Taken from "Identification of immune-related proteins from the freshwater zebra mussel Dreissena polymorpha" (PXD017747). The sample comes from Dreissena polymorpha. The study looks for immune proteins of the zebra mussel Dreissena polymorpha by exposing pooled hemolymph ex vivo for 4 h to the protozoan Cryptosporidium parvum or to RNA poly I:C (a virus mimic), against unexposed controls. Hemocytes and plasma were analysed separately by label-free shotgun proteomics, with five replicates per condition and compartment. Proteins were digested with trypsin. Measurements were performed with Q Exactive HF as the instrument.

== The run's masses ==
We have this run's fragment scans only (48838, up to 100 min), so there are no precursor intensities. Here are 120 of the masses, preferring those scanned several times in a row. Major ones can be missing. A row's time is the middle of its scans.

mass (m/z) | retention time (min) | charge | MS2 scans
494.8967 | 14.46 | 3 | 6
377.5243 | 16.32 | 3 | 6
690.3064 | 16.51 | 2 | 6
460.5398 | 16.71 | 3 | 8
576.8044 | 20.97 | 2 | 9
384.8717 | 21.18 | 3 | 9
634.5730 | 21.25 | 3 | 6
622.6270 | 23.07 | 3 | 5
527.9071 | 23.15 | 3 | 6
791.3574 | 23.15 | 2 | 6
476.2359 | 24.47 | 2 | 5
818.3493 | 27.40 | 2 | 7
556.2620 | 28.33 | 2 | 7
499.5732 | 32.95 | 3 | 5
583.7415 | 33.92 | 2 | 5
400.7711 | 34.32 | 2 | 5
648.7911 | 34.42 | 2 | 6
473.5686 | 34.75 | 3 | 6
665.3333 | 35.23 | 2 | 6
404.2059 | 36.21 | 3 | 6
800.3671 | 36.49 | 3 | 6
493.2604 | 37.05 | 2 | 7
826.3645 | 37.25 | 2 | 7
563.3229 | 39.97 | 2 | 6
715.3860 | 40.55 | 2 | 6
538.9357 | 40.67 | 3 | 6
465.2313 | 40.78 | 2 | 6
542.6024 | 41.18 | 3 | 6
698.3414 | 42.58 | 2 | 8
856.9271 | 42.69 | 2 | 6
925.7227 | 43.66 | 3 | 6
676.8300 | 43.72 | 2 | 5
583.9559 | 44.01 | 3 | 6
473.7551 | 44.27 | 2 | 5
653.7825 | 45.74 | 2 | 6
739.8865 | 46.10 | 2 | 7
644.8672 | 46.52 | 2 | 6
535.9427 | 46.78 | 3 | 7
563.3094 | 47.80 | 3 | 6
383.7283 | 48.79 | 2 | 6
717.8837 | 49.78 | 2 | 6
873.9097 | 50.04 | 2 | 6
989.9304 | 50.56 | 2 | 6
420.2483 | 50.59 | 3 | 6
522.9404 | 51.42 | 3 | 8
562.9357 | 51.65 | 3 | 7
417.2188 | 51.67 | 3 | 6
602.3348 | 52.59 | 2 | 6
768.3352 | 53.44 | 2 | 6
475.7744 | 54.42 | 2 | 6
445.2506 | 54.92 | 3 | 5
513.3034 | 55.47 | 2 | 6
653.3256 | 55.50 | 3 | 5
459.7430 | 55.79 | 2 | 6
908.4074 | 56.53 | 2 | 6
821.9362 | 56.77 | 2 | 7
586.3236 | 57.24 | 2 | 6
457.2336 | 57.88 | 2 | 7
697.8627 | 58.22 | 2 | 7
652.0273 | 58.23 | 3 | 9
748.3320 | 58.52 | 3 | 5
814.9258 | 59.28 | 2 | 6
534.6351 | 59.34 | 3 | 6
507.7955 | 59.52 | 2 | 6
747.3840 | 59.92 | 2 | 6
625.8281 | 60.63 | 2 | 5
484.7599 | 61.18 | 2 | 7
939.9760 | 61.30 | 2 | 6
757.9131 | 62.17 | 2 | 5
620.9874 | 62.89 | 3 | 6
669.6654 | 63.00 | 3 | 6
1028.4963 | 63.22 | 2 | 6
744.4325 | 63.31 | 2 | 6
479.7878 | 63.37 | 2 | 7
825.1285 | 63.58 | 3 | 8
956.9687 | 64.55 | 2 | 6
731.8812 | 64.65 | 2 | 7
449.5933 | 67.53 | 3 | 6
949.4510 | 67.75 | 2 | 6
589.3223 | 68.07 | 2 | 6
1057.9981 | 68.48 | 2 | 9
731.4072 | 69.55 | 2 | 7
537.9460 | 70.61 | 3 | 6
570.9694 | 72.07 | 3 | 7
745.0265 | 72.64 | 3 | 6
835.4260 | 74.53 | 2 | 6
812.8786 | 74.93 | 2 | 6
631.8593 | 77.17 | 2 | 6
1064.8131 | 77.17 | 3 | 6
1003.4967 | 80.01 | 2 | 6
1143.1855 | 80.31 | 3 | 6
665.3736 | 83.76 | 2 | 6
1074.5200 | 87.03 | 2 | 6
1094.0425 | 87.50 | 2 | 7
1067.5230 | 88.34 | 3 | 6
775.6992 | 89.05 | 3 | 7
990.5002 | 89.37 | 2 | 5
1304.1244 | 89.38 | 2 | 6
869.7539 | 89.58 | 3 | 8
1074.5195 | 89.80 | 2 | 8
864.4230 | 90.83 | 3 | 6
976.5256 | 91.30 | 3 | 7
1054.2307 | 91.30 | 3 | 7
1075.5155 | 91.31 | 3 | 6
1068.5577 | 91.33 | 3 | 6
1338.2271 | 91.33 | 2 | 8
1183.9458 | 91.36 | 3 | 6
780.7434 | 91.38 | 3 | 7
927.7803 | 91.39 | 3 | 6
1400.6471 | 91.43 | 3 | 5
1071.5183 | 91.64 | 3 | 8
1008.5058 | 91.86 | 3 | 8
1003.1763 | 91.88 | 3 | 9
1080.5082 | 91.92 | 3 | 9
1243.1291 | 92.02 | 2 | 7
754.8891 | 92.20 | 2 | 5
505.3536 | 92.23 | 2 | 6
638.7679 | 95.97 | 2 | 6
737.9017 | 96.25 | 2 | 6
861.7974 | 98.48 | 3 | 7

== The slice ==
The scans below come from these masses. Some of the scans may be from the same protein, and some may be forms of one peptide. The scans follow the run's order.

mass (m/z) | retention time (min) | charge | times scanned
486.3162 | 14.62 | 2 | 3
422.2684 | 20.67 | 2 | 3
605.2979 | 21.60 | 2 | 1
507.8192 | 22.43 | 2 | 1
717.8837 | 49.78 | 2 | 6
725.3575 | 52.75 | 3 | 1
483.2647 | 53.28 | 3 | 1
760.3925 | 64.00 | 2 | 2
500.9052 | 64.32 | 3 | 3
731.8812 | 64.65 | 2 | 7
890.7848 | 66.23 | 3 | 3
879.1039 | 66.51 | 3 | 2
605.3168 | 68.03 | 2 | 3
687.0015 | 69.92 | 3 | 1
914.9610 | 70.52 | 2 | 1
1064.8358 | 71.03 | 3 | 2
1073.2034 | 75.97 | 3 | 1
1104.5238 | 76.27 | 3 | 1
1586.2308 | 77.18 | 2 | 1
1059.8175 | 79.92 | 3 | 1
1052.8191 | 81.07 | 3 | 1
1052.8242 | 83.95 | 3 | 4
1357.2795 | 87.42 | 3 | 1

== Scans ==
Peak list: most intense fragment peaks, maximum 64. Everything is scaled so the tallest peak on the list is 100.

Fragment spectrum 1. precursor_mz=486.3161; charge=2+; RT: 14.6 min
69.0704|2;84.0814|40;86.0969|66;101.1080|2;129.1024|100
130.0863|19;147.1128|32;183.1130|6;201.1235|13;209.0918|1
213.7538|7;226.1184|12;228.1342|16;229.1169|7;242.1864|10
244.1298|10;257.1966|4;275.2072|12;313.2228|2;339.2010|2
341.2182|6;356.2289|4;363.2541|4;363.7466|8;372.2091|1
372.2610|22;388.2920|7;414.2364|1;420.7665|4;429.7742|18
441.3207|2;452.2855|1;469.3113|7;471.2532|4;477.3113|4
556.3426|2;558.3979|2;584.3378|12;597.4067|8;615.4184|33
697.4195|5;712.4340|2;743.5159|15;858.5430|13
Fragment annotation: y1 +K (147.1128); y2 +K (275.2072); y3 +L (388.2920); y5 +AV (558.3979); y6 +G (615.4184); y7 +K (743.5159); y7++ (372.2610); y8 +D (858.5430); y8++ (429.7742); b2 +ID (229.1169); b4 +KG (414.2364); b6 +AV (584.3378); b7 +L (697.4195); y1-H2O (129.1024); y1-NH3 (130.0863); y2-H2O (257.1966); y7-NH3++ (363.7466); y8-H2O++ (420.7665); b3-H2O (339.2010); a2 (201.1235); a6 (556.3426); prec-H2O++ (477.3113); int. GAV (228.1342); int. LK (242.1864); int. DK (244.1298); int. GAVL (341.2182); int. KGAV (356.2289); immonium K-NH3 (84.0814); immonium L/I (86.0969); immonium K (101.1080)
Proposed sequence: IDKGAVLKK
Probability correct: 99%
From: Jacalin-type lectin domain-containing protein (DPMN_032081, A0A9D4M163)

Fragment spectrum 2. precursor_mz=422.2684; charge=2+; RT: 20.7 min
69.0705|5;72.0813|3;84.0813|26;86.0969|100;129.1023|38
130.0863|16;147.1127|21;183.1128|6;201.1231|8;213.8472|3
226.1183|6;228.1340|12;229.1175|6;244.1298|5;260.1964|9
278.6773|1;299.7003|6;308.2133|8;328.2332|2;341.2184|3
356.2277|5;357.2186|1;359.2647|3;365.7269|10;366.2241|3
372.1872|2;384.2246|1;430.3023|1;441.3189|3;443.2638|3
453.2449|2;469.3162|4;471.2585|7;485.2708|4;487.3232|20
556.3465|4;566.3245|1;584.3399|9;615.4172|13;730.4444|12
Against scan 1, the neutral mass is about 128.10 Da lighter. The peaks in common include scan 1's b2, b6 and y1. Moved by the same mass, divided by the ion's charge: scan 1's y3 to 260.1964 (y2 here), y5 to 430.3023 (y4 here), y6 to 487.3232 (y5 here), y7 to 615.4172 (y6 here), y7++ to 308.2133 (y6++ here).
Fragment annotation: y1 +K (147.1127); y2 +L (260.1964); y3 +V (359.2647); y4 +A (430.3023); y5 +G (487.3232); y6 +K (615.4172); y6++ (308.2133); y7 +D (730.4444); y7++ (365.7269); b2 +ID (229.1175); b5 +KGA (485.2708); b6 +V (584.3399); y1-H2O (129.1023); y1-NH3 (130.0863); y6-NH3++ (299.7003); b6-H2O (566.3245); a2 (201.1231); a6 (556.3465); int. GAV (228.1340); int. DK (244.1298); int. GAVL (341.2184); int. KGAV (356.2277); int. DKGA (372.1872); immonium V (72.0813); immonium K-NH3 (84.0813); immonium L/I (86.0969)
Proposed sequence: IDKGAVLK
Probability correct: 99%
From: Jacalin-type lectin domain-containing protein (DPMN_032081, A0A9D4M163)

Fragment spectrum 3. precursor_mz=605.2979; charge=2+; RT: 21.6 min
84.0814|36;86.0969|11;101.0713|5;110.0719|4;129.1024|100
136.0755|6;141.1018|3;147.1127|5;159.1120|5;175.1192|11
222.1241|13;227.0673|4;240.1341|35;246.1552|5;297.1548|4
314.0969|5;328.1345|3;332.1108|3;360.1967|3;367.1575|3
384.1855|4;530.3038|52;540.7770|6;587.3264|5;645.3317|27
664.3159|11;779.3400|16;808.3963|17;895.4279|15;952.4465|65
Fragment annotation: y1 +R (175.1192); y2 +A (246.1552); y3 +N (360.1967); y5 +GL (530.3038); y6 +N(+0.98) (645.3317); y7 +Y (808.3963); y8 +S (895.4279); y9 +G (952.4465); y10++ +K (540.7770); b2-H2O (240.1341); b3-H2O (297.1548); b4-H2O (384.1855); immonium K-NH3 (84.0814); immonium L/I (86.0969); immonium Y (136.0755)
Proposed sequence: EKGSYN(+0.98)GLNAR
Probability correct: 99%
From: Jacalin-type lectin domain-containing protein (DPMN_032081, A0A9D4M163)

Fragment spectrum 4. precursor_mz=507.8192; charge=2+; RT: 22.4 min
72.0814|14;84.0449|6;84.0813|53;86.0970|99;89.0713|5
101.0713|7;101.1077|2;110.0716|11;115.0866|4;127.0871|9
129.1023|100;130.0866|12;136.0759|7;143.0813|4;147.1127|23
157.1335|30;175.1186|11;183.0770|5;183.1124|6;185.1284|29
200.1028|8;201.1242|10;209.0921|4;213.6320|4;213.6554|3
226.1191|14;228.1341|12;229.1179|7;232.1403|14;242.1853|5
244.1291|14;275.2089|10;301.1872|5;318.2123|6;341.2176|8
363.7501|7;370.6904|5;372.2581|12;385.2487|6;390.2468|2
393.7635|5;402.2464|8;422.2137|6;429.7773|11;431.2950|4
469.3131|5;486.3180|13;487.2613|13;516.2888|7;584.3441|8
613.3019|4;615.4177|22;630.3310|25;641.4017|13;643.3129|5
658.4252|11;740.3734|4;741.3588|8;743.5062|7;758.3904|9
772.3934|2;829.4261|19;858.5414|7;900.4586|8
Relative to scan 1, the neutral mass is about 43.01 Da heavier. Recurring here: that scan's b2, b6 and y1. Moved by the same mass, divided by the ion's charge: that scan's y2 to 318.2123, y3 to 431.2950, y6 to 658.4252, y7++ to 393.7635.
Fragment annotation: y1 +K (147.1127); y2 +K(+43.01) (318.2123); y3 +L (431.2950); y6 +GAV (658.4252); y7++ +K (393.7635); b2 +ID (229.1179); b6 (584.3441); y1-H2O (129.1023); y1-NH3 (130.0866); y2-NH3 (301.1872); y6-NH3 (641.4017); y7-NH3++ (385.2487); a2 (201.1242); int. GAV (228.1341); int. GAVL (341.2176); immonium V (72.0814); immonium K-NH3 (84.0813); immonium L/I (86.0970); immonium K (101.1077)
Proposed sequence: IDKGAVLK(+43.01)K
Probability correct: 80%
Other contenders: (+43.01)-IDKGAVLKK (10%)
From: Jacalin-type lectin domain-containing protein (DPMN_032081, A0A9D4M163)

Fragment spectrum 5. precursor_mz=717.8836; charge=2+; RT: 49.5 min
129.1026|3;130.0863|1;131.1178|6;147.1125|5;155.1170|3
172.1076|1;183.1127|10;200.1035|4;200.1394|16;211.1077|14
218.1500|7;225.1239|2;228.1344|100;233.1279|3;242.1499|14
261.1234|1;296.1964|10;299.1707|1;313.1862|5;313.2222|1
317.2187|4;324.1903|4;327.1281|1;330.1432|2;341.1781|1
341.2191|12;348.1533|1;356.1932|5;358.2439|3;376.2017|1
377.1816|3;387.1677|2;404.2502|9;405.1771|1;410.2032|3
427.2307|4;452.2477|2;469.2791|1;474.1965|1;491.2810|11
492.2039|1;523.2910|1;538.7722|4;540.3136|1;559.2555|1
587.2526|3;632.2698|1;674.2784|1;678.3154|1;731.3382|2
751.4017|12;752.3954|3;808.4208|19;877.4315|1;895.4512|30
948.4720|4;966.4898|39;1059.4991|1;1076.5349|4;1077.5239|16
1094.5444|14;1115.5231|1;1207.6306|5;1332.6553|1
Fragment annotation: y1 +K (147.1125); y2 +A (218.1500); y3 +V (317.2187); y4 +S (404.2502); y5 +S (491.2810); y7 +PY (751.4017); y7++ (376.2017); y8 +G (808.4208); y9 +S (895.4512); y10 +A (966.4898); y11 +Q (1094.5444); y12 +I (1207.6306); b2 +LN (228.1344); b3 +I (341.2191); b4 +Q (469.2791); b5 +A (540.3136); y1-H2O (129.1026); y1-NH3 (130.0863); y10-H2O (948.4720); y11-H2O (1076.5349); y11-NH3 (1077.5239); y11-H2O++ (538.7722); b2-NH3 (211.1077); b3-NH3 (324.1903); b4-NH3 (452.2477); b5-NH3 (523.2910); a2 (200.1394); a3 (313.2222); int. QA-CO (172.1076); int. QA (200.1035); int. PY-CO (233.1279); int. IQ (242.1499); int. PY (261.1234); int. IQA (313.1862); int. PYS-H2O (330.1432); int. PYS (348.1533); int. NIQ (356.1932); int. SGPY (405.1771); int. NIQA (427.2307)
Proposed sequence: LNIQASGPYSSVAK
Probability correct: 99%
From: Jacalin-type lectin domain-containing protein (DPMN_032081, A0A9D4M163)

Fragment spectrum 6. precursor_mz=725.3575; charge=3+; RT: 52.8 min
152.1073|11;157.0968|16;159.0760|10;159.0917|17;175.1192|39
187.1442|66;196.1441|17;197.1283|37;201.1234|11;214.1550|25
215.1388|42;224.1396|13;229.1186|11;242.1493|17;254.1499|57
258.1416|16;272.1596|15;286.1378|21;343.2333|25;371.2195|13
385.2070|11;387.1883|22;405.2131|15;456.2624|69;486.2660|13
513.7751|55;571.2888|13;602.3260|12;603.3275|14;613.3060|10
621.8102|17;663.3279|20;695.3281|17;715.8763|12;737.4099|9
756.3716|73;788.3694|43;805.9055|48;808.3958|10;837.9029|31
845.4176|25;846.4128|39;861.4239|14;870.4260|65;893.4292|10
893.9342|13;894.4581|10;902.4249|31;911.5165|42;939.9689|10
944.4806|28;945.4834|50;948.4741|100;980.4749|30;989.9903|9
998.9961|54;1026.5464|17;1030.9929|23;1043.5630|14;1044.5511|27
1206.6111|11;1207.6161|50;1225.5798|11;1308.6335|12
Fragment annotation: y1 +R (175.1192); y8 (911.5165); y8++ (456.2624); y9 +D (1026.5464); y9++ (513.7751); y10++ +D (571.2888); y11++ +T (621.8102); y12++ +M(+15.99) (695.3281); y13++ +W (788.3694); y14++ +V (837.9029); y15++ +E (902.4249); y17++ +GV (980.4749); y18++ +T (1030.9929); b2 +IT (215.1388); b3 +G (272.1596); y11-NH3 (1225.5798); y12-CH4SO++ (663.3279); y13-CH4SO++ (756.3716); y14-CH4SO++ (805.9055); y15-CH4SO++ (870.4260); y17-CH4SO++ (948.4741); y18-CH4SO++ (998.9961); b2-H2O (197.1283); b3-H2O (254.1499); a2 (187.1442); int. GV (157.0968); int. TG (159.0760); int. VE-CO (201.1234); int. VE (229.1186); int. GVE (286.1378); int. GVEV (385.2070); int. TGVE (387.1883); immonium W (159.0917)
Proposed sequence: ITGVEVWM(+15.99)TDDSSHLVGRR
Probability correct: 99%
From: Jacalin-type lectin domain-containing protein (DPMN_032081, A0A9D4M163)
Probable second peptide in the scan: QLYVVNEGIQER [z=2] - b2 (242.1493); b3 (405.2131); y5 (602.3260); y8 (944.4806); y10 (1206.6111)

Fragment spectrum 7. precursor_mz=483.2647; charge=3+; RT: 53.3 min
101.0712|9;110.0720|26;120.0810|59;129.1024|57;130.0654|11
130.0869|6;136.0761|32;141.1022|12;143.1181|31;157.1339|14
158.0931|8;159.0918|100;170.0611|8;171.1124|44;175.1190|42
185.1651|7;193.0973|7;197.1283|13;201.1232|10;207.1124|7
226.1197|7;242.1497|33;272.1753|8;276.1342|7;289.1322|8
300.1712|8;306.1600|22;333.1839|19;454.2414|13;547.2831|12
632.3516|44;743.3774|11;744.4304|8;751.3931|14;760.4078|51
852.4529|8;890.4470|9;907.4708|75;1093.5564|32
Fragment annotation: y1 +R (175.1190); y5 (632.3516); y6 +Q (760.4078); y7 +F (907.4708); y7++ (454.2414); y8 +W (1093.5564); y8++ (547.2831); b2 +LG (171.1124); b3 +A (242.1497); y1-NH3 (158.0931); y6-NH3 (743.3774); y7-NH3 (890.4470); a2 (143.1181); int. IW-CO (272.1753); int. FQ (276.1342); int. IW (300.1712); immonium Q (101.0712); immonium F (120.0810); immonium W (159.0918)
Proposed sequence: LGAIWFQTNKNR
Probability correct: 99%
From: Jacalin-type lectin domain-containing protein (DPMN_032081, A0A9D4M163)

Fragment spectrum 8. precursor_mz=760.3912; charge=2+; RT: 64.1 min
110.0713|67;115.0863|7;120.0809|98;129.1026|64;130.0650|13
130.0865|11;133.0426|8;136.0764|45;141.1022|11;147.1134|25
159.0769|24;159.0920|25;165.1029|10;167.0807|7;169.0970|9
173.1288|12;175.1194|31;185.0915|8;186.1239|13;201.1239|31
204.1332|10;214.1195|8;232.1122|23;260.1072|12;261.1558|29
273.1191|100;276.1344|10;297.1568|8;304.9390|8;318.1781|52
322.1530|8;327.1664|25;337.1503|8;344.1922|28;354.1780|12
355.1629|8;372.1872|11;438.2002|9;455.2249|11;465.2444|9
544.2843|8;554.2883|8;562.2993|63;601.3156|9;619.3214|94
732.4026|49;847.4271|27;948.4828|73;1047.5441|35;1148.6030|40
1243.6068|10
Fragment annotation: nothing assigned
Proposed sequence: no confident match

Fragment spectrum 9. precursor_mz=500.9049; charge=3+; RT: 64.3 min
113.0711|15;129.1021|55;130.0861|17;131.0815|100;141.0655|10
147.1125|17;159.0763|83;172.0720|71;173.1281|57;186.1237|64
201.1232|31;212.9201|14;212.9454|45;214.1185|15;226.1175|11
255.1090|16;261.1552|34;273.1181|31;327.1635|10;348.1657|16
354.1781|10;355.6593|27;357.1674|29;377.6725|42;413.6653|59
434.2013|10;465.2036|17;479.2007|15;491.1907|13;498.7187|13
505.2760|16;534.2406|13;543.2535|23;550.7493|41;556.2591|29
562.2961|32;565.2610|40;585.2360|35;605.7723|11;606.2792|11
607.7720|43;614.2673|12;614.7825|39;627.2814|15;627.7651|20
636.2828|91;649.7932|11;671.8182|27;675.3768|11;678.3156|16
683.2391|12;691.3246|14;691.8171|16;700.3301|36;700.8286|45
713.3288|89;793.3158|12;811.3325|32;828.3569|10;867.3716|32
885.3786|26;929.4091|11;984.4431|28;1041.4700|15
Fragment annotation: y1 +K (147.1125); y3 +GG (261.1552); y3++ (131.0815); y5 +PF (505.2760); y6 +G (562.2961); y7 +L (675.3768); y8 +D(+37.95) (828.3569); y9 +T (929.4091); y9++ (465.2036); y11++ +TV (565.2610); y13++ +NV (671.8182); y14++ +G (700.3301); b2 +TG (159.0763); b3 +N (273.1181); y1-H2O (129.1021); y1-NH3 (130.0861); y2-H2O (186.1237); y8-NH3 (811.3325); y11-H2O++ (556.2591); y12-NH3++ (606.2792); y14-H2O++ (691.3246); y14-NH3++ (691.8171); b2-H2O (141.0655); b3-H2O (255.1090); b4-H2O (354.1781); y14++ 13C (700.8286)
Proposed sequence: TGNVTVTDLGPFGGK with a calcium ion in place of two protons (+37.947 Da) (unlocalised)
Probability correct: 90%
From: Jacalin-type lectin domain-containing protein (DPMN_032081, A0A9D4M163)

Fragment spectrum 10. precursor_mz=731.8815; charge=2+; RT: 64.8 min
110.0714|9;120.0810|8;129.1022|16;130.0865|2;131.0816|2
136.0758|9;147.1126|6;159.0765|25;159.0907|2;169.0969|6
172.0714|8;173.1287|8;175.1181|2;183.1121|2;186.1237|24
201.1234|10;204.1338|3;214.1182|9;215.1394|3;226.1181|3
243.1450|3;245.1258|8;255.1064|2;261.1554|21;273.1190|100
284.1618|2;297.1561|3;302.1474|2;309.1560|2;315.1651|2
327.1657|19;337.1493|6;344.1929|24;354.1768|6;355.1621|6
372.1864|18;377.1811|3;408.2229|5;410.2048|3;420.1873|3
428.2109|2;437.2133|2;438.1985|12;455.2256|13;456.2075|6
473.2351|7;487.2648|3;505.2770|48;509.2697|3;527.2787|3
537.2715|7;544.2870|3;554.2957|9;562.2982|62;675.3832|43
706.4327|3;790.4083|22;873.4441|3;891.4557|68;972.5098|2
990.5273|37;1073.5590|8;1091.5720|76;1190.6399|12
Relative to scan 9, this peptide measures about 37.94 Da lighter. Shared peaks include scan 9's b2, b3, y1, y3, y5, y6 and y7. Shifted by that mass: scan 9's y8 to 790.4083, y9 to 891.4557.
Fragment annotation: y1 +K (147.1126); y2 +G (204.1338); y3 +G (261.1554); y4 +F (408.2229); y5 +P (505.2770); y6 +G (562.2982); y7 +L (675.3832); y8 +D (790.4083); y9 +T (891.4557); y10 +V (990.5273); y11 +T (1091.5720); y12 +V (1190.6399); b2 +TG (159.0765); b3 +N (273.1190); b4 +V (372.1864); b5 +T (473.2351); y1-H2O (129.1022); y1-NH3 (130.0865); y2-H2O (186.1237); y3-H2O (243.1450); y9-H2O (873.4441); y10-H2O (972.5098); y11-H2O (1073.5590); b3-H2O (255.1064); b4-H2O (354.1768); b4-NH3 (355.1621); b5-H2O (455.2256); b5-NH3 (456.2075); b6-H2O (554.2957); a2 (131.0816); a3 (245.1258); a4 (344.1929); int. GN (172.0714); int. VT-CO (173.1287); int. VT-H2O (183.1121); int. VT (201.1234); int. NV (214.1182); int. NVT-H2O (297.1561); int. GPF (302.1474); int. NVT (315.1651); immonium F (120.0810)
Proposed sequence: TGNVTVTDLGPFGGK
Probability correct: 99%
From: Jacalin-type lectin domain-containing protein (DPMN_032081, A0A9D4M163)

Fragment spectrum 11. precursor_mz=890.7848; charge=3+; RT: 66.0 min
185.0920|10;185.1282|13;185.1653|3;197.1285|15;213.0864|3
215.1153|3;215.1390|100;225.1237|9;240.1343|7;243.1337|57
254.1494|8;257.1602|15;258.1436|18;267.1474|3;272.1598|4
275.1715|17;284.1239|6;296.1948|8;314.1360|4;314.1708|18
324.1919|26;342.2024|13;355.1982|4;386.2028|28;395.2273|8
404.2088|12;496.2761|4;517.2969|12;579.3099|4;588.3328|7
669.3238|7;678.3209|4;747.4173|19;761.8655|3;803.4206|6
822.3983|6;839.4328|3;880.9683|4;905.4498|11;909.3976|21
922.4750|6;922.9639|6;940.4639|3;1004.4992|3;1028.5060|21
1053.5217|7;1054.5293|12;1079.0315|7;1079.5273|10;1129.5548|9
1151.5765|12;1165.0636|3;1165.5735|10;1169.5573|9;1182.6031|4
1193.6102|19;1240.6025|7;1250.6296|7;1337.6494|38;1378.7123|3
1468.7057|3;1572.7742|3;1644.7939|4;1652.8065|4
Fragment annotation: y2 +QK (275.1715); y3 +E (404.2088); y4 +I (517.2969); y5 +A (588.3328); y7 +NT (803.4206); y9 +SN (1004.4992); y10 +F (1151.5765); y11 +V (1250.6296); y12 +Q (1378.7123); y13 +H(+57.02) (1572.7742); y14++ +A (822.3983); y16++ +TV (922.4750); y18++ +PD (1028.5060); y19++ +T (1079.0315); y20++ +T (1129.5548); y21++ +A (1165.0636); b2 +EI (243.1337); b3 +V (342.2024); y2-H2O (257.1602); y2-NH3 (258.1436); y3-H2O (386.2028); b2-H2O (225.1237); b3-H2O (324.1919); b4-H2O (395.2273); b5-H2O (496.2761); a2 (215.1390); int. PD-CO (185.0920); int. AI (185.1282); int. PD (213.0864); int. VAT-H2O (254.1494); int. VAT (272.1598); int. TPD (314.1360); int. AIE (314.1708); int. PDTVAH(+57.02) (678.3209); y19++ 13C (1079.5273)
Proposed sequence: EIVATTPDTVAH(+57.02)QVFSNNTAIEQK
Probability correct: 90%
From: Jacalin-type lectin domain-containing protein (DPMN_032081, A0A9D4M163)

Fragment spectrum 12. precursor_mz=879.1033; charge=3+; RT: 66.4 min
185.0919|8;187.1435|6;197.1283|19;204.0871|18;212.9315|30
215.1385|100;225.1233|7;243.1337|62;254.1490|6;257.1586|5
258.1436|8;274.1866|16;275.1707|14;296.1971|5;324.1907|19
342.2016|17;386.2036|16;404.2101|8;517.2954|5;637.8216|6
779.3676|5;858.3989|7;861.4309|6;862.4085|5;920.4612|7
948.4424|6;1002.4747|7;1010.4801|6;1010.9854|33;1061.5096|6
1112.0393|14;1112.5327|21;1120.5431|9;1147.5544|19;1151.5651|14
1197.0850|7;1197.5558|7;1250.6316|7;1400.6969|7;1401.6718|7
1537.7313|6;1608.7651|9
Fragment annotation: nothing assigned
Proposed sequence: no peptide assigned

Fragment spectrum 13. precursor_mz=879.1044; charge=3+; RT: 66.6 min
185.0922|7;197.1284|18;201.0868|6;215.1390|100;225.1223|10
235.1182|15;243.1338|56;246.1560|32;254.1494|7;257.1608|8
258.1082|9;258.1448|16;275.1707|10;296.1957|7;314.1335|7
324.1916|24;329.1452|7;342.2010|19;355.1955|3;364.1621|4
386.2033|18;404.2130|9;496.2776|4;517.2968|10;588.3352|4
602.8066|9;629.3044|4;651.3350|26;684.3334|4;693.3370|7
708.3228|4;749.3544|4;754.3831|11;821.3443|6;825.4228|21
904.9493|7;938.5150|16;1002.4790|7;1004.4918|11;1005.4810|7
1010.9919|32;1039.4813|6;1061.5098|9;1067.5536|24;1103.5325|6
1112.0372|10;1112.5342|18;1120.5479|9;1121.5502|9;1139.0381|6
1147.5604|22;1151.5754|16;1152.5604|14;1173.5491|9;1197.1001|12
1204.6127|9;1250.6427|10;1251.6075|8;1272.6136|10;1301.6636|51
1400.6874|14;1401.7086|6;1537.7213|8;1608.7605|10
Fragment annotation: nothing assigned
Proposed sequence: not identified

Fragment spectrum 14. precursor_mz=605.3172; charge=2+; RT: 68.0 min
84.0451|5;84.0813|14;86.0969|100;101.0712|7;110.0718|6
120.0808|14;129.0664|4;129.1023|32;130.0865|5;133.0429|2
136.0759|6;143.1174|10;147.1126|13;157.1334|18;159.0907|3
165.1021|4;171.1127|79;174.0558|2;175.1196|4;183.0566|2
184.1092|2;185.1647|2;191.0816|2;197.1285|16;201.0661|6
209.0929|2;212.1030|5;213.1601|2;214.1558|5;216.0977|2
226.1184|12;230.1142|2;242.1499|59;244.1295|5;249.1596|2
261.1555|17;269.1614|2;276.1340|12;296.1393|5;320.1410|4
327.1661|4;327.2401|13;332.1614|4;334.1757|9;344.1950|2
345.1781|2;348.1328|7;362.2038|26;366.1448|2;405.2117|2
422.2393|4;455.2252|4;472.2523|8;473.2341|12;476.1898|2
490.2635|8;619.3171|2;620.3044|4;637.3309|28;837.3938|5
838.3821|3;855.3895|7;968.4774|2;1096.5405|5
Fragment annotation: y1 +K (147.1126); y2 +N (261.1555); y3 +T (362.2038); y4 +Q (490.2635); y5 +F (637.3309); y7 +IW(+31.99) (968.4774); y9 +GA (1096.5405); b2 +LG (171.1127); b3 +A (242.1499); y1-H2O (129.1023); y1-NH3 (130.0865); y2-NH3 (244.1295); y3-H2O (344.1950); y3-NH3 (345.1781); y4-H2O (472.2523); y4-NH3 (473.2341); y5-H2O (619.3171); y5-NH3 (620.3044); y6-H2O (837.3938); a2 (143.1174); a3 (214.1558); int. GA (129.0664); int. QT-H2O (212.1030); int. TN (216.0977); int. QT (230.1142); int. FQ (276.1340); int. IW(+31.99) (332.1614); int. W(+31.99)F (366.1448); immonium Q-NH3 (84.0451); immonium K-NH3 (84.0813); immonium L/I (86.0969); immonium Q (101.0712); immonium F (120.0808); immonium W (159.0907)
Proposed sequence: LGAIW(+31.99)FQTNK
Probability correct: 90%
From: Jacalin-type lectin domain-containing protein (DPMN_032081, A0A9D4M163)

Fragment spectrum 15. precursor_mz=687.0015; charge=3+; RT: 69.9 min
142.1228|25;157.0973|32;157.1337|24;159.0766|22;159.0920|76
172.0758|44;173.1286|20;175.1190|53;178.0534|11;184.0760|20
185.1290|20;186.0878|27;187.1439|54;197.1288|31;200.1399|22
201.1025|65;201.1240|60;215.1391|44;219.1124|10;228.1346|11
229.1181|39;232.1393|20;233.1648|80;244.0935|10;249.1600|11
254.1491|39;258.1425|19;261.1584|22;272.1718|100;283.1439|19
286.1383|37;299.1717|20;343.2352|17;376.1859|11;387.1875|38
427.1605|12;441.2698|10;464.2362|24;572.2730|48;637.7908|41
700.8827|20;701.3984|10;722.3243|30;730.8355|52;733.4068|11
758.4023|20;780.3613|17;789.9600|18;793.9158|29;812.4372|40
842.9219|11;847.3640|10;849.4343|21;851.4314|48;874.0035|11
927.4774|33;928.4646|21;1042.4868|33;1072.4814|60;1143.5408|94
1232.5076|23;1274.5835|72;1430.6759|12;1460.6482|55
Against scan 6, this peptide measures about 115.07 Da lighter. The peaks in common include that scan's b2 and y1. Moved by the same mass, divided by the ion's charge: that scan's y12++ to 637.7908 (y11++ here), y13++ to 730.8355 (y12++ here), y14++ to 780.3613 (y13++ here).
Fragment annotation: y1 +R (175.1190); y2 +G (232.1393); y7 (812.4372); y8 +D (927.4774); y8++ (464.2362); y9 +D (1042.4868); y10 +T (1143.5408); y10++ (572.2730); y11 +M (1274.5835); y11++ (637.7908); y12 +W (1460.6482); y12++ (730.8355); y13++ +V (780.3613); b2 +IT (215.1391); y12-NH3++ (722.3243); b2-H2O (197.1288); b3-H2O (254.1491); a2 (187.1439); int. GV (157.0973); int. TG (159.0766); int. VE-CO (201.1240); int. VE (229.1181); int. TGV (258.1425); int. GVE (286.1383); int. TGVE (387.1875); immonium W (159.0920)
Proposed sequence: ITGVEVWMTDDSSH(+57.02)LVGR
Probability correct: 70%
From: Jacalin-type lectin domain-containing protein (DPMN_032081, A0A9D4M163), if the peptide is right

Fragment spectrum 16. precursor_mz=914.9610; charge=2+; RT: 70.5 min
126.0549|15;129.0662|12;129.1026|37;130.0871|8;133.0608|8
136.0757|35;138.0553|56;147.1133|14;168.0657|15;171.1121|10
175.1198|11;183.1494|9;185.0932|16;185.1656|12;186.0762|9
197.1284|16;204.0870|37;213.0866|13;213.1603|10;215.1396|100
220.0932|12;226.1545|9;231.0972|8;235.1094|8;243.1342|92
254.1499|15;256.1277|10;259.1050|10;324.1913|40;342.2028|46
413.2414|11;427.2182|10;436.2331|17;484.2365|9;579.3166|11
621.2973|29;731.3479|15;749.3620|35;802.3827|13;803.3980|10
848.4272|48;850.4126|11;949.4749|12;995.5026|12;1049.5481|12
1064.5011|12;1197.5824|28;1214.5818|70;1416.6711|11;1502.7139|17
Compared with scan 11, this peptide measures about 841.43 Da lighter. The peaks in common include scan 11's b2 and b3. Moved by the same mass: scan 11's y13 to 731.3479 (y6 here).
Fragment annotation: y1 +N (133.0608); y2 +S (220.0932); y6 (731.3479); y7 +A (802.3827); y11 (1214.5818); y13 +TT (1416.6711); b2 +EI (243.1342); b3 +V (342.2028); b4 +A (413.2414); b3-H2O (324.1913); a2 (215.1396); int. VAHQ (436.2331); int. PDTVAH (621.2973)
Proposed sequence: EIVATTPDTVAHQVFSN
Probability correct: 99%
From: Jacalin-type lectin domain-containing protein (DPMN_032081, A0A9D4M163)

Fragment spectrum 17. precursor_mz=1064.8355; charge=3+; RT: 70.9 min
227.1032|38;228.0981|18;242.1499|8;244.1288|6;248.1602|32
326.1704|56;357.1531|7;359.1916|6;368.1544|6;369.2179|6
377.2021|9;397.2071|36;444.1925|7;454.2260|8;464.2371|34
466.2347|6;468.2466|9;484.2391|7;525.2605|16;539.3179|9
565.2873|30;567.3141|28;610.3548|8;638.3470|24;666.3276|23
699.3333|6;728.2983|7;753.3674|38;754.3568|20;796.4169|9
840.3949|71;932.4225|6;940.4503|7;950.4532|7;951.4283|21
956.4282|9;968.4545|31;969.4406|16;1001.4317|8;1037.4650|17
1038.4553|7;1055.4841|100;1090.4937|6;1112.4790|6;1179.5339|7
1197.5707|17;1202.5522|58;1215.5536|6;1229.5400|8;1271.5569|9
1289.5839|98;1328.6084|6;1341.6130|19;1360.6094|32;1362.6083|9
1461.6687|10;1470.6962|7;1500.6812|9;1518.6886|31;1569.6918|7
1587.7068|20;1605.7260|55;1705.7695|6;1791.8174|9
Fragment annotation: y2 +TK (248.1602); y3 +E (377.2021); y4 +S (464.2371); y5 +T (565.2873); y6 +T (666.3276); y7 +S (753.3674); y8 +S (840.3949); y9 +Q (968.4545); y10 +S (1055.4841); y11 +F (1202.5522); y12 +S (1289.5839); y13 +A (1360.6094); y14 +T (1461.6687); y15 +G (1518.6886); y16 +S (1605.7260); y18 +SV (1791.8174); b3 +AGI (242.1499); b5 +PE (468.2466); b6 +V (567.3141); b7 +A (638.3470); b9 +SA (796.4169); y3-H2O (359.1916); y9-H2O (950.4532); y9-NH3 (951.4283); y10-H2O (1037.4650); y10-NH3 (1038.4553); y12-H2O (1271.5569); y15-H2O (1500.6812); y16-H2O (1587.7068); b14-H2O (1197.5707); b16-H2O (1470.6962); a6 (539.3179); a7 (610.3548); int. PE (227.1032); int. VSG (244.1288); int. PEV (326.1704); int. GIPE (397.2071); int. PEVAS (484.2391)
Proposed sequence: AGIPEVASAGSSSTWSVSGTASFSQSSTTSETK
Probability correct: 99%
From: Jacalin-type lectin domain-containing protein (DPMN_032081, A0A9D4M163)

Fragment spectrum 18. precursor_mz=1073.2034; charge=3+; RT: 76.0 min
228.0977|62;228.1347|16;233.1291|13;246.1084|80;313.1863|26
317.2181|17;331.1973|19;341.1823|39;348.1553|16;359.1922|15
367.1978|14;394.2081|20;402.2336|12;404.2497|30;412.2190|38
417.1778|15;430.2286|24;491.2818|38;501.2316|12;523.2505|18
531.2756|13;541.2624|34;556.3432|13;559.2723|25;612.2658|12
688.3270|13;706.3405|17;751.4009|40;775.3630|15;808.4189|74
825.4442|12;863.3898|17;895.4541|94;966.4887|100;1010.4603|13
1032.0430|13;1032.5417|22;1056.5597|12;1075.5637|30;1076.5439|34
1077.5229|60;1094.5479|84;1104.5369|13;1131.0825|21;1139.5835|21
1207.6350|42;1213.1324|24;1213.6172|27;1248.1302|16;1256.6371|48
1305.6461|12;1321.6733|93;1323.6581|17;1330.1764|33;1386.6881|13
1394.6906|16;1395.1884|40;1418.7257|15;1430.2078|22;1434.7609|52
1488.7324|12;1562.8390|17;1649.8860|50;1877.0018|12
Against scan 5, this peptide measures about 1782.84 Da heavier. Shared peaks include scan 5's y4, y5, y7, y8, y9, y10, y11 and y12.
Fragment annotation: y3 +VAK (317.2181); y4 +S (404.2497); y5 +S (491.2818); y7 +PY (751.4009); y8 +G (808.4189); y9 +S (895.4541); y10 +A (966.4887); y11 +Q (1094.5479); y12 +I (1207.6350); y13 +N (1321.6733); y14 +L (1434.7609); y15 +K (1562.8390); y16 +S (1649.8860); y16++ (825.4442); y18 +NI (1877.0018); y20++ +GE (1032.0430); y21++ +S (1075.5637); y22++ +Q (1139.5835); y24++ +SF (1256.6371); y25++ +F (1330.1764); y26++ +E (1394.6906); y27++ +A (1430.2078); b3 +TGS (246.1084); b4 +L (359.1922); b5 +A (430.2286); b6 +E (559.2723); b7 +F (706.3405); y7-H2O++ (367.1978); y11-H2O (1076.5439); y11-NH3 (1077.5229); y22-NH3++ (1131.0825); y24-NH3++ (1248.1302); b3-H2O (228.0977); b4-H2O (341.1823); b5-H2O (412.2190); b6-H2O (541.2624); b7-H2O (688.3270); b8-H2O (775.3630); a4 (331.1973); a5 (402.2336); a6 (531.2756); int. NI (228.1347); int. IQA (313.1863); int. AEF (348.1553); y20++ 13C (1032.5417); y26++ 13C (1395.1884)
Proposed sequence: TGSLAEFSFQSGENISKLNIQASGPYSSVAK
Probability correct: 99%
From: Jacalin-type lectin domain-containing protein (DPMN_032081, A0A9D4M163)

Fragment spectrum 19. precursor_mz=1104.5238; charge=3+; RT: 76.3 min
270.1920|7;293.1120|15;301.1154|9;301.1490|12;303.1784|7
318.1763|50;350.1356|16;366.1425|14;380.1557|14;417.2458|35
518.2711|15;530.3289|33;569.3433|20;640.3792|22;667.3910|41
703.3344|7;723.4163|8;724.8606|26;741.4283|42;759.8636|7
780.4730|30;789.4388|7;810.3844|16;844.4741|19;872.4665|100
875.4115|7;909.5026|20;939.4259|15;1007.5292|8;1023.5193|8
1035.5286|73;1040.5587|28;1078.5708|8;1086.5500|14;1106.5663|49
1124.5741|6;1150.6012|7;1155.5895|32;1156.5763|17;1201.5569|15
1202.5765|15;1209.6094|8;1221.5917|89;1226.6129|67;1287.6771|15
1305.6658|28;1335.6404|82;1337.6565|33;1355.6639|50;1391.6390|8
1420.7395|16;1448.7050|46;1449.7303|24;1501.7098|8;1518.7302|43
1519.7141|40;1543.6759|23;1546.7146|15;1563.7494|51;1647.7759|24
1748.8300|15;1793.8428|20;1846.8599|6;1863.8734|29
Fragment annotation: y3 +NGK (318.1763); y4 +V (417.2458); y5 +L (530.3289); y6 +H (667.3910); y7 +L (780.4730); y8 +E (909.5026); y9 +M (1040.5587); y10 +D (1155.5895); y11 +A (1226.6129); y12 +E (1355.6639); y13 +Y (1518.7302); y13++ (759.8636); y14 +E (1647.7759); y15 +T (1748.8300); y16 +D (1863.8734); b2 +RI (270.1920); b5 +LGE (569.3433); b6 +A (640.3792); b7 +T (741.4283); b8 +M (872.4665); b9 +Y (1035.5286); b9++ (518.2711); b10 +A (1106.5663); b11 +D (1221.5917); b12 +N (1335.6404); b13 +I (1448.7050); b13++ (724.8606); b14 +D (1563.7494); b16 +TE (1793.8428); b24++ (1391.6390); y3-NH3 (301.1490); y9-NH3 (1023.5193); y11-NH3 (1209.6094); y12-H2O (1337.6565); y13-NH3 (1501.7098); b7-H2O (723.4163); b14-NH3 (1546.7146); a8 (844.4741); a9 (1007.5292); a10 (1078.5708); int. EY (293.1120); int. ADN (301.1154); int. YAD (350.1356)
Proposed sequence: RILGEATMYADNIDTEYEADMELHLVNGK
Probability correct: 99%
From: Jacalin-type lectin domain-containing protein (DPMN_032081, A0A9D4M163)

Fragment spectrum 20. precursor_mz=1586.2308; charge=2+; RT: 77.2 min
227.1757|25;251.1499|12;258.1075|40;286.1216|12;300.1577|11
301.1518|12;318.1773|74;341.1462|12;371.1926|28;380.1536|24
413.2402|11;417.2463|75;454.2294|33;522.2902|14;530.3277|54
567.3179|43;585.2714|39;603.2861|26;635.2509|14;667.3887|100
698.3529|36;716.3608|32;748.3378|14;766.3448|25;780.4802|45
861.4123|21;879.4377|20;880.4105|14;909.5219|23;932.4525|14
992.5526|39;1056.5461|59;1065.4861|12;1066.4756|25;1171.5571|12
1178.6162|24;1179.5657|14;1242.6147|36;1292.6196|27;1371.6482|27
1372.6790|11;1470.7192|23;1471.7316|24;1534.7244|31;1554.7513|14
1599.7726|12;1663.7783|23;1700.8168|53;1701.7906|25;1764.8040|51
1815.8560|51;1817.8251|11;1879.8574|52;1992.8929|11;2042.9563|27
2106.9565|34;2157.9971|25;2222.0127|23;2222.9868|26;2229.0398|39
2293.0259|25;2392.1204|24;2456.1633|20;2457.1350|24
Relative to scan 19, the neutral mass is about 140.10 Da lighter. Shared peaks include scan 19's y3, y4, y5, y6, y7 and y8.
Fragment annotation: y3 +NGK (318.1773); y4 +V (417.2463); y5 +L (530.3277); y6 +H (667.3887); y7 +L (780.4802); y8 +E (909.5219); y9 +M(+15.99) (1056.5461); y10 +D (1171.5571); y11 +A (1242.6147); y12 +E (1371.6482); y13 +Y (1534.7244); y14 +E (1663.7783); y15 +T (1764.8040); y16 +D (1879.8574); y17 +I (1992.8929); y18 +N (2106.9565); y19 +D (2222.0127); y20 +A (2293.0259); b2 +IL (227.1757); b4 +GE (413.2402); b7 +ATM (716.3608); b8 +Y (879.4377); b10 +AD (1065.4861); b12 +NI (1292.6196); y3-NH3 (301.1518); y9-CH4SO (992.5526); y11-CH4SO (1178.6162); y13-CH4SO (1470.7192); y14-CH4SO (1599.7726); y15-CH4SO (1700.8168); y18-CH4SO (2042.9563); y19-CH4SO (2157.9971); y20-CH4SO (2229.0398); b6-H2O (567.3179); b7-H2O (698.3529); b8-H2O (861.4123); b9-H2O (932.4525); int. LH (251.1499); int. GEA (258.1075); int. LGE (300.1577); int. LGEA (371.1926); y13-CH4SO 13C (1471.7316)
Proposed sequence: ILGEATMYADNIDTEYEADM(+15.99)ELHLVNGK
Probability correct: 99%
From: Jacalin-type lectin domain-containing protein (DPMN_032081, A0A9D4M163)

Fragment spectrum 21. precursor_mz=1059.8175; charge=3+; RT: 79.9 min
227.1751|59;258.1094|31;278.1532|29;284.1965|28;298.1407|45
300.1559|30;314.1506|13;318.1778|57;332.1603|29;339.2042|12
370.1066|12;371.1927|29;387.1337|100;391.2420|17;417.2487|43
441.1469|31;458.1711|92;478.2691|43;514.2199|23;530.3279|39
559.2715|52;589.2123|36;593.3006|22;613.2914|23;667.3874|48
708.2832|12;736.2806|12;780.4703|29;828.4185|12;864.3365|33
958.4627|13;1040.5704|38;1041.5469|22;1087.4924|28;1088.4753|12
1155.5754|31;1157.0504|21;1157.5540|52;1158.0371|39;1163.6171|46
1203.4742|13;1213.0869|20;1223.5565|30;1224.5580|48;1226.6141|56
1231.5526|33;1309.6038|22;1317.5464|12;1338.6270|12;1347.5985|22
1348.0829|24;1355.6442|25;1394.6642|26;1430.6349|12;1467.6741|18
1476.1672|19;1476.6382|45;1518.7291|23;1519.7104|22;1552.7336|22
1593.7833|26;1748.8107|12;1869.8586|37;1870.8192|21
Against scan 20, this peptide measures about 5.98 Da heavier. Shared peaks include that scan's b2, y3, y4, y5, y6 and y7.
Fragment annotation: y3 +NGK (318.1778); y4 +V (417.2487); y5 +L (530.3279); y6 +H (667.3874); y7 +L (780.4703); y9 +ME (1040.5704); y10 +D (1155.5754); y11 +A (1226.6141); y12 +E (1355.6442); y13 +Y (1518.7291); y15 +TE (1748.8107); y21++ (1231.5526); y23++ +TM (1347.5985); y26++ +GEA (1476.1672); b2 +IL (227.1751); b3 +G (284.1965); b10 (1087.4924); b25++ (1430.6349); y12-NH3 (1338.6270); int. GEA (258.1094); int. LGE (300.1559); int. LGEA (371.1927)
Proposed sequence: ILGEATMYADNIDTEYEADMELHLVNGK and a sodium ion in place of a proton (+21.982 Da), position not fixed by the fragments
Probability correct: 90%
From: Jacalin-type lectin domain-containing protein (DPMN_032081, A0A9D4M163)

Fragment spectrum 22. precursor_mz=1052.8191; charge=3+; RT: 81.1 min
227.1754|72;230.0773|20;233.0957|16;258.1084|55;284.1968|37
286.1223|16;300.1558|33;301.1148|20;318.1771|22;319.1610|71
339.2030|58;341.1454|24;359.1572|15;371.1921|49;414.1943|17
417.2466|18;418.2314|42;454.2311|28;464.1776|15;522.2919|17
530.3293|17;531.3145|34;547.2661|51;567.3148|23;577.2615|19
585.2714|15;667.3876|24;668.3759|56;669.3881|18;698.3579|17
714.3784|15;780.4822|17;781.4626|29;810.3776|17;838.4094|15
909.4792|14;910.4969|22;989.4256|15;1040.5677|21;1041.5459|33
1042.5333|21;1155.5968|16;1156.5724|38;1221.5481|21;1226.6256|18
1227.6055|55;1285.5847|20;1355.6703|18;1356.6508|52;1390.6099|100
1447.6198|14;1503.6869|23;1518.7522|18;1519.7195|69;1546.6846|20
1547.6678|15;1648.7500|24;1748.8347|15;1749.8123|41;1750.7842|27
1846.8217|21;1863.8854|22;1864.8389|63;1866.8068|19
Against scan 20, the neutral mass is about 15.01 Da lighter. The peaks in common include that scan's b2. Moved by the same mass: scan 20's y9 to 1041.5459, y11 to 1227.6055, y12 to 1356.6508, y13 to 1519.7195, y14 to 1648.7500.
Fragment annotation: y3 +N(+0.98)GK (319.1610); y4 +V (418.2314); y5 +L (531.3145); y6 +H (668.3759); y7 +L (781.4626); y8 +E (910.4969); y9 +M (1041.5459); y10 +D (1156.5724); y11 +A (1227.6055); y12 +E (1356.6508); y13 +Y (1519.7195); y14 +E (1648.7500); y15 +T (1749.8123); y16 +D (1864.8389); b2 +IL (227.1754); b3 +G (284.1968); y16-H2O (1846.8217); b6-H2O (567.3148); b7-H2O (698.3579); b13-NH3 (1390.6099); int. DN (230.0773); int. TM (233.0957); int. GEA (258.1084); int. LGE (300.1558); int. ADN (301.1148); int. GEAT (359.1572); int. LGEA (371.1921); int. YADN (464.1776)
Proposed sequence: ILGEATMYADNIDTEYEADMELHLVN(+0.98)GK
Probability correct: 90%
From: Jacalin-type lectin domain-containing protein (DPMN_032081, A0A9D4M163)

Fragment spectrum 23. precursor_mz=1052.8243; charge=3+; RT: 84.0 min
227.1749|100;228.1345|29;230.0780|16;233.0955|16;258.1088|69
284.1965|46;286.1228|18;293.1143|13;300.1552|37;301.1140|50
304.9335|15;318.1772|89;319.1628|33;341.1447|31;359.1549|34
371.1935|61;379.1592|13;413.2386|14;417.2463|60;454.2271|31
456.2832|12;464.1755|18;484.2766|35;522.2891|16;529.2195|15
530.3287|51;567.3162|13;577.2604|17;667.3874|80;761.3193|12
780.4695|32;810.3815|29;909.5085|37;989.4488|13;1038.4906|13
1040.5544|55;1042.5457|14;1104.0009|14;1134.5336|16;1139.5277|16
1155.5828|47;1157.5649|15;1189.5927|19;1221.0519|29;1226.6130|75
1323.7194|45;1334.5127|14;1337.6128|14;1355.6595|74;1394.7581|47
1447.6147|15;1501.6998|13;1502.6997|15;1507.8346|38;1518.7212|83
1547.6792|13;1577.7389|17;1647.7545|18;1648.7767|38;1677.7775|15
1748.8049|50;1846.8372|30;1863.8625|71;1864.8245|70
Compared with scan 20, this peptide measures about 15.00 Da lighter. Recurring here: that scan's b2, b4, y3, y4, y5, y6, y7 and y8.
Fragment annotation: y3 +NGK (318.1772); y4 +V (417.2463); y5 +L (530.3287); y6 +H (667.3874); y7 +L (780.4695); y8 +E (909.5085); y9 +M (1040.5544); y10 +D (1155.5828); y11 +A (1226.6130); y12 +E (1355.6595); y13 +Y (1518.7212); y14 +E (1647.7545); y15 +T (1748.8049); y19++ (1104.0009); y21++ +YA (1221.0519); b2 +IL (227.1749); b3 +G (284.1965); b4 +E (413.2386); b5 +A (484.2766); y13-NH3 (1501.6998); b6-H2O (567.3162); a5 (456.2832); int. TM (233.0955); int. GEA (258.1088); int. EY (293.1143); int. LGE (300.1552); int. GEAT (359.1549); int. LGEA (371.1935); y13-NH3 13C (1502.6997)
Proposed sequence: ILGEATMYADN(+0.98)IDTEYEADMELHLVNGK
Probability correct: 55%
Other contenders: ILGEATMYADNIDTEYEADMELHLVNGK with an M+1 precursor (15%)
From: Jacalin-type lectin domain-containing protein (DPMN_032081, A0A9D4M163), if the peptide is right

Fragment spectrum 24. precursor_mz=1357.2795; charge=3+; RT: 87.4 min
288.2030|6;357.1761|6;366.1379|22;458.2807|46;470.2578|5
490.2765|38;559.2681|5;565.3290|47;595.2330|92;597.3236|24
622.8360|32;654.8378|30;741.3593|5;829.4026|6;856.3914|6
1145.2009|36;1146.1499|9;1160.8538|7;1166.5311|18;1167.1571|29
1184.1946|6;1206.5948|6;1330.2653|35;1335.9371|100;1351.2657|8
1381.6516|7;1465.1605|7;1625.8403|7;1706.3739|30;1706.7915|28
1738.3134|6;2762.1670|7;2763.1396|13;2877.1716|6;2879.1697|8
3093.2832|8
Fragment annotation: y2 +LR (288.2030); y8++ (490.2765); y10++ +VD (597.3236); y11++ +D (654.8378); y16++ (856.3914); y26++ (1381.6516); y32++ (1738.3134); b5 (595.2330); b26 (2762.1670); b27 +D (2877.1716); y8-CH4SO++ (458.2807); y10-CH4SO++ (565.3290); y11-CH4SO++ (622.8360); y21-NH3++ (1166.5311); prec-CH4SO+++ (1335.9371); prec-H2O+++ (1351.2657)
Proposed sequence: NLTEDGPFWPEVGSGIC(+57.02)C(+57.02)GIFGSSGDDVDRLGFAM(+15.99)LR with a sodium ion in place of a proton (+21.982 Da); the site is not settled
Probability correct: 40%
From: Jacalin-type lectin domain-containing protein (DPMN_032081, A0A9D4M163), if the peptide is right

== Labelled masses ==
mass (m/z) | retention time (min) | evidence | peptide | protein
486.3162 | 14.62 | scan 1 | IDKGAVLKK | Jacalin-type lectin domain-containing protein (A0A9D4M163)
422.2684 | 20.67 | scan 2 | IDKGAVLK | Jacalin-type lectin domain-containing protein (A0A9D4M163)
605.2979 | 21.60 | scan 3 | EKGSYN(+0.98)GLNAR | Jacalin-type lectin domain-containing protein (A0A9D4M163)
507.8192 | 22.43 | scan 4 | IDKGAVLK(+43.01)K (site uncertain) | Jacalin-type lectin domain-containing protein (A0A9D4M163)
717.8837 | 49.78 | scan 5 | LNIQASGPYSSVAK | Jacalin-type lectin domain-containing protein (A0A9D4M163)
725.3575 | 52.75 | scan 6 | ITGVEVWM(+15.99)TDDSSHLVGRR | Jacalin-type lectin domain-containing protein (A0A9D4M163)
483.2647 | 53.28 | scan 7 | LGAIWFQTNKNR | Jacalin-type lectin domain-containing protein (A0A9D4M163)
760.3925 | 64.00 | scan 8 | not assigned | -
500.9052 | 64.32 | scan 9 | TGNVTVTDLGPFGGK, carrying a calcium ion in place of two protons (+37.947 Da) at an undetermined site | Jacalin-type lectin domain-containing protein (A0A9D4M163)
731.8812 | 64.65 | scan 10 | TGNVTVTDLGPFGGK | Jacalin-type lectin domain-containing protein (A0A9D4M163)
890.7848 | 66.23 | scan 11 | EIVATTPDTVAH(+57.02)QVFSNNTAIEQK | Jacalin-type lectin domain-containing protein (A0A9D4M163)
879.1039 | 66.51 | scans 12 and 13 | not assigned | -
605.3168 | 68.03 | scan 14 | LGAIW(+31.99)FQTNK | Jacalin-type lectin domain-containing protein (A0A9D4M163)
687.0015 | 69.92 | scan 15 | ITGVEVWMTDDSSH(+57.02)LVGR (uncertain) | Jacalin-type lectin domain-containing protein (A0A9D4M163), if the peptide is right
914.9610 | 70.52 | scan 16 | EIVATTPDTVAHQVFSN | Jacalin-type lectin domain-containing protein (A0A9D4M163)
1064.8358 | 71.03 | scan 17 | AGIPEVASAGSSSTWSVSGTASFSQSSTTSETK | Jacalin-type lectin domain-containing protein (A0A9D4M163)
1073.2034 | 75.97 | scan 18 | TGSLAEFSFQSGENISKLNIQASGPYSSVAK | Jacalin-type lectin domain-containing protein (A0A9D4M163)
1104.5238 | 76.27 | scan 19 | RILGEATMYADNIDTEYEADMELHLVNGK | Jacalin-type lectin domain-containing protein (A0A9D4M163)
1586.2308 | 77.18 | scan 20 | ILGEATMYADNIDTEYEADM(+15.99)ELHLVNGK | Jacalin-type lectin domain-containing protein (A0A9D4M163)
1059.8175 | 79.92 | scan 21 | ILGEATMYADNIDTEYEADMELHLVNGK with a sodium ion in place of a proton (+21.982 Da); the site is not settled | Jacalin-type lectin domain-containing protein (A0A9D4M163)
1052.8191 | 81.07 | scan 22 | ILGEATMYADNIDTEYEADMELHLVN(+0.98)GK | Jacalin-type lectin domain-containing protein (A0A9D4M163)
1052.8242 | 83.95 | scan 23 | ILGEATMYADN(+0.98)IDTEYEADMELHLVNGK (uncertain) | Jacalin-type lectin domain-containing protein (A0A9D4M163), if the peptide is right
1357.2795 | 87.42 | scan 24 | NLTEDGPFWPEVGSGIC(+57.02)C(+57.02)GIFGSSGDDVDRLGFAM(+15.99)LR plus a sodium ion in place of a proton (+21.982 Da), site not determined (only a guess) | Jacalin-type lectin domain-containing protein (A0A9D4M163), if the peptide is right

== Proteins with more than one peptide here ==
- Scans 1, 2, 3, 4, 5, 6, 7, 9, 10, 11, 14, 16, 17, 18, 19, 20, 21 and 22: 14 peptides of Jacalin-type lectin domain-containing protein (DPMN_032081, A0A9D4M163). These scans cover residues 63-71, 81-130, 134-145, 207-230, 261-293, 306-334 and 340-365 of its 365 residues. Scans 15, 23 and 24 may belong here too.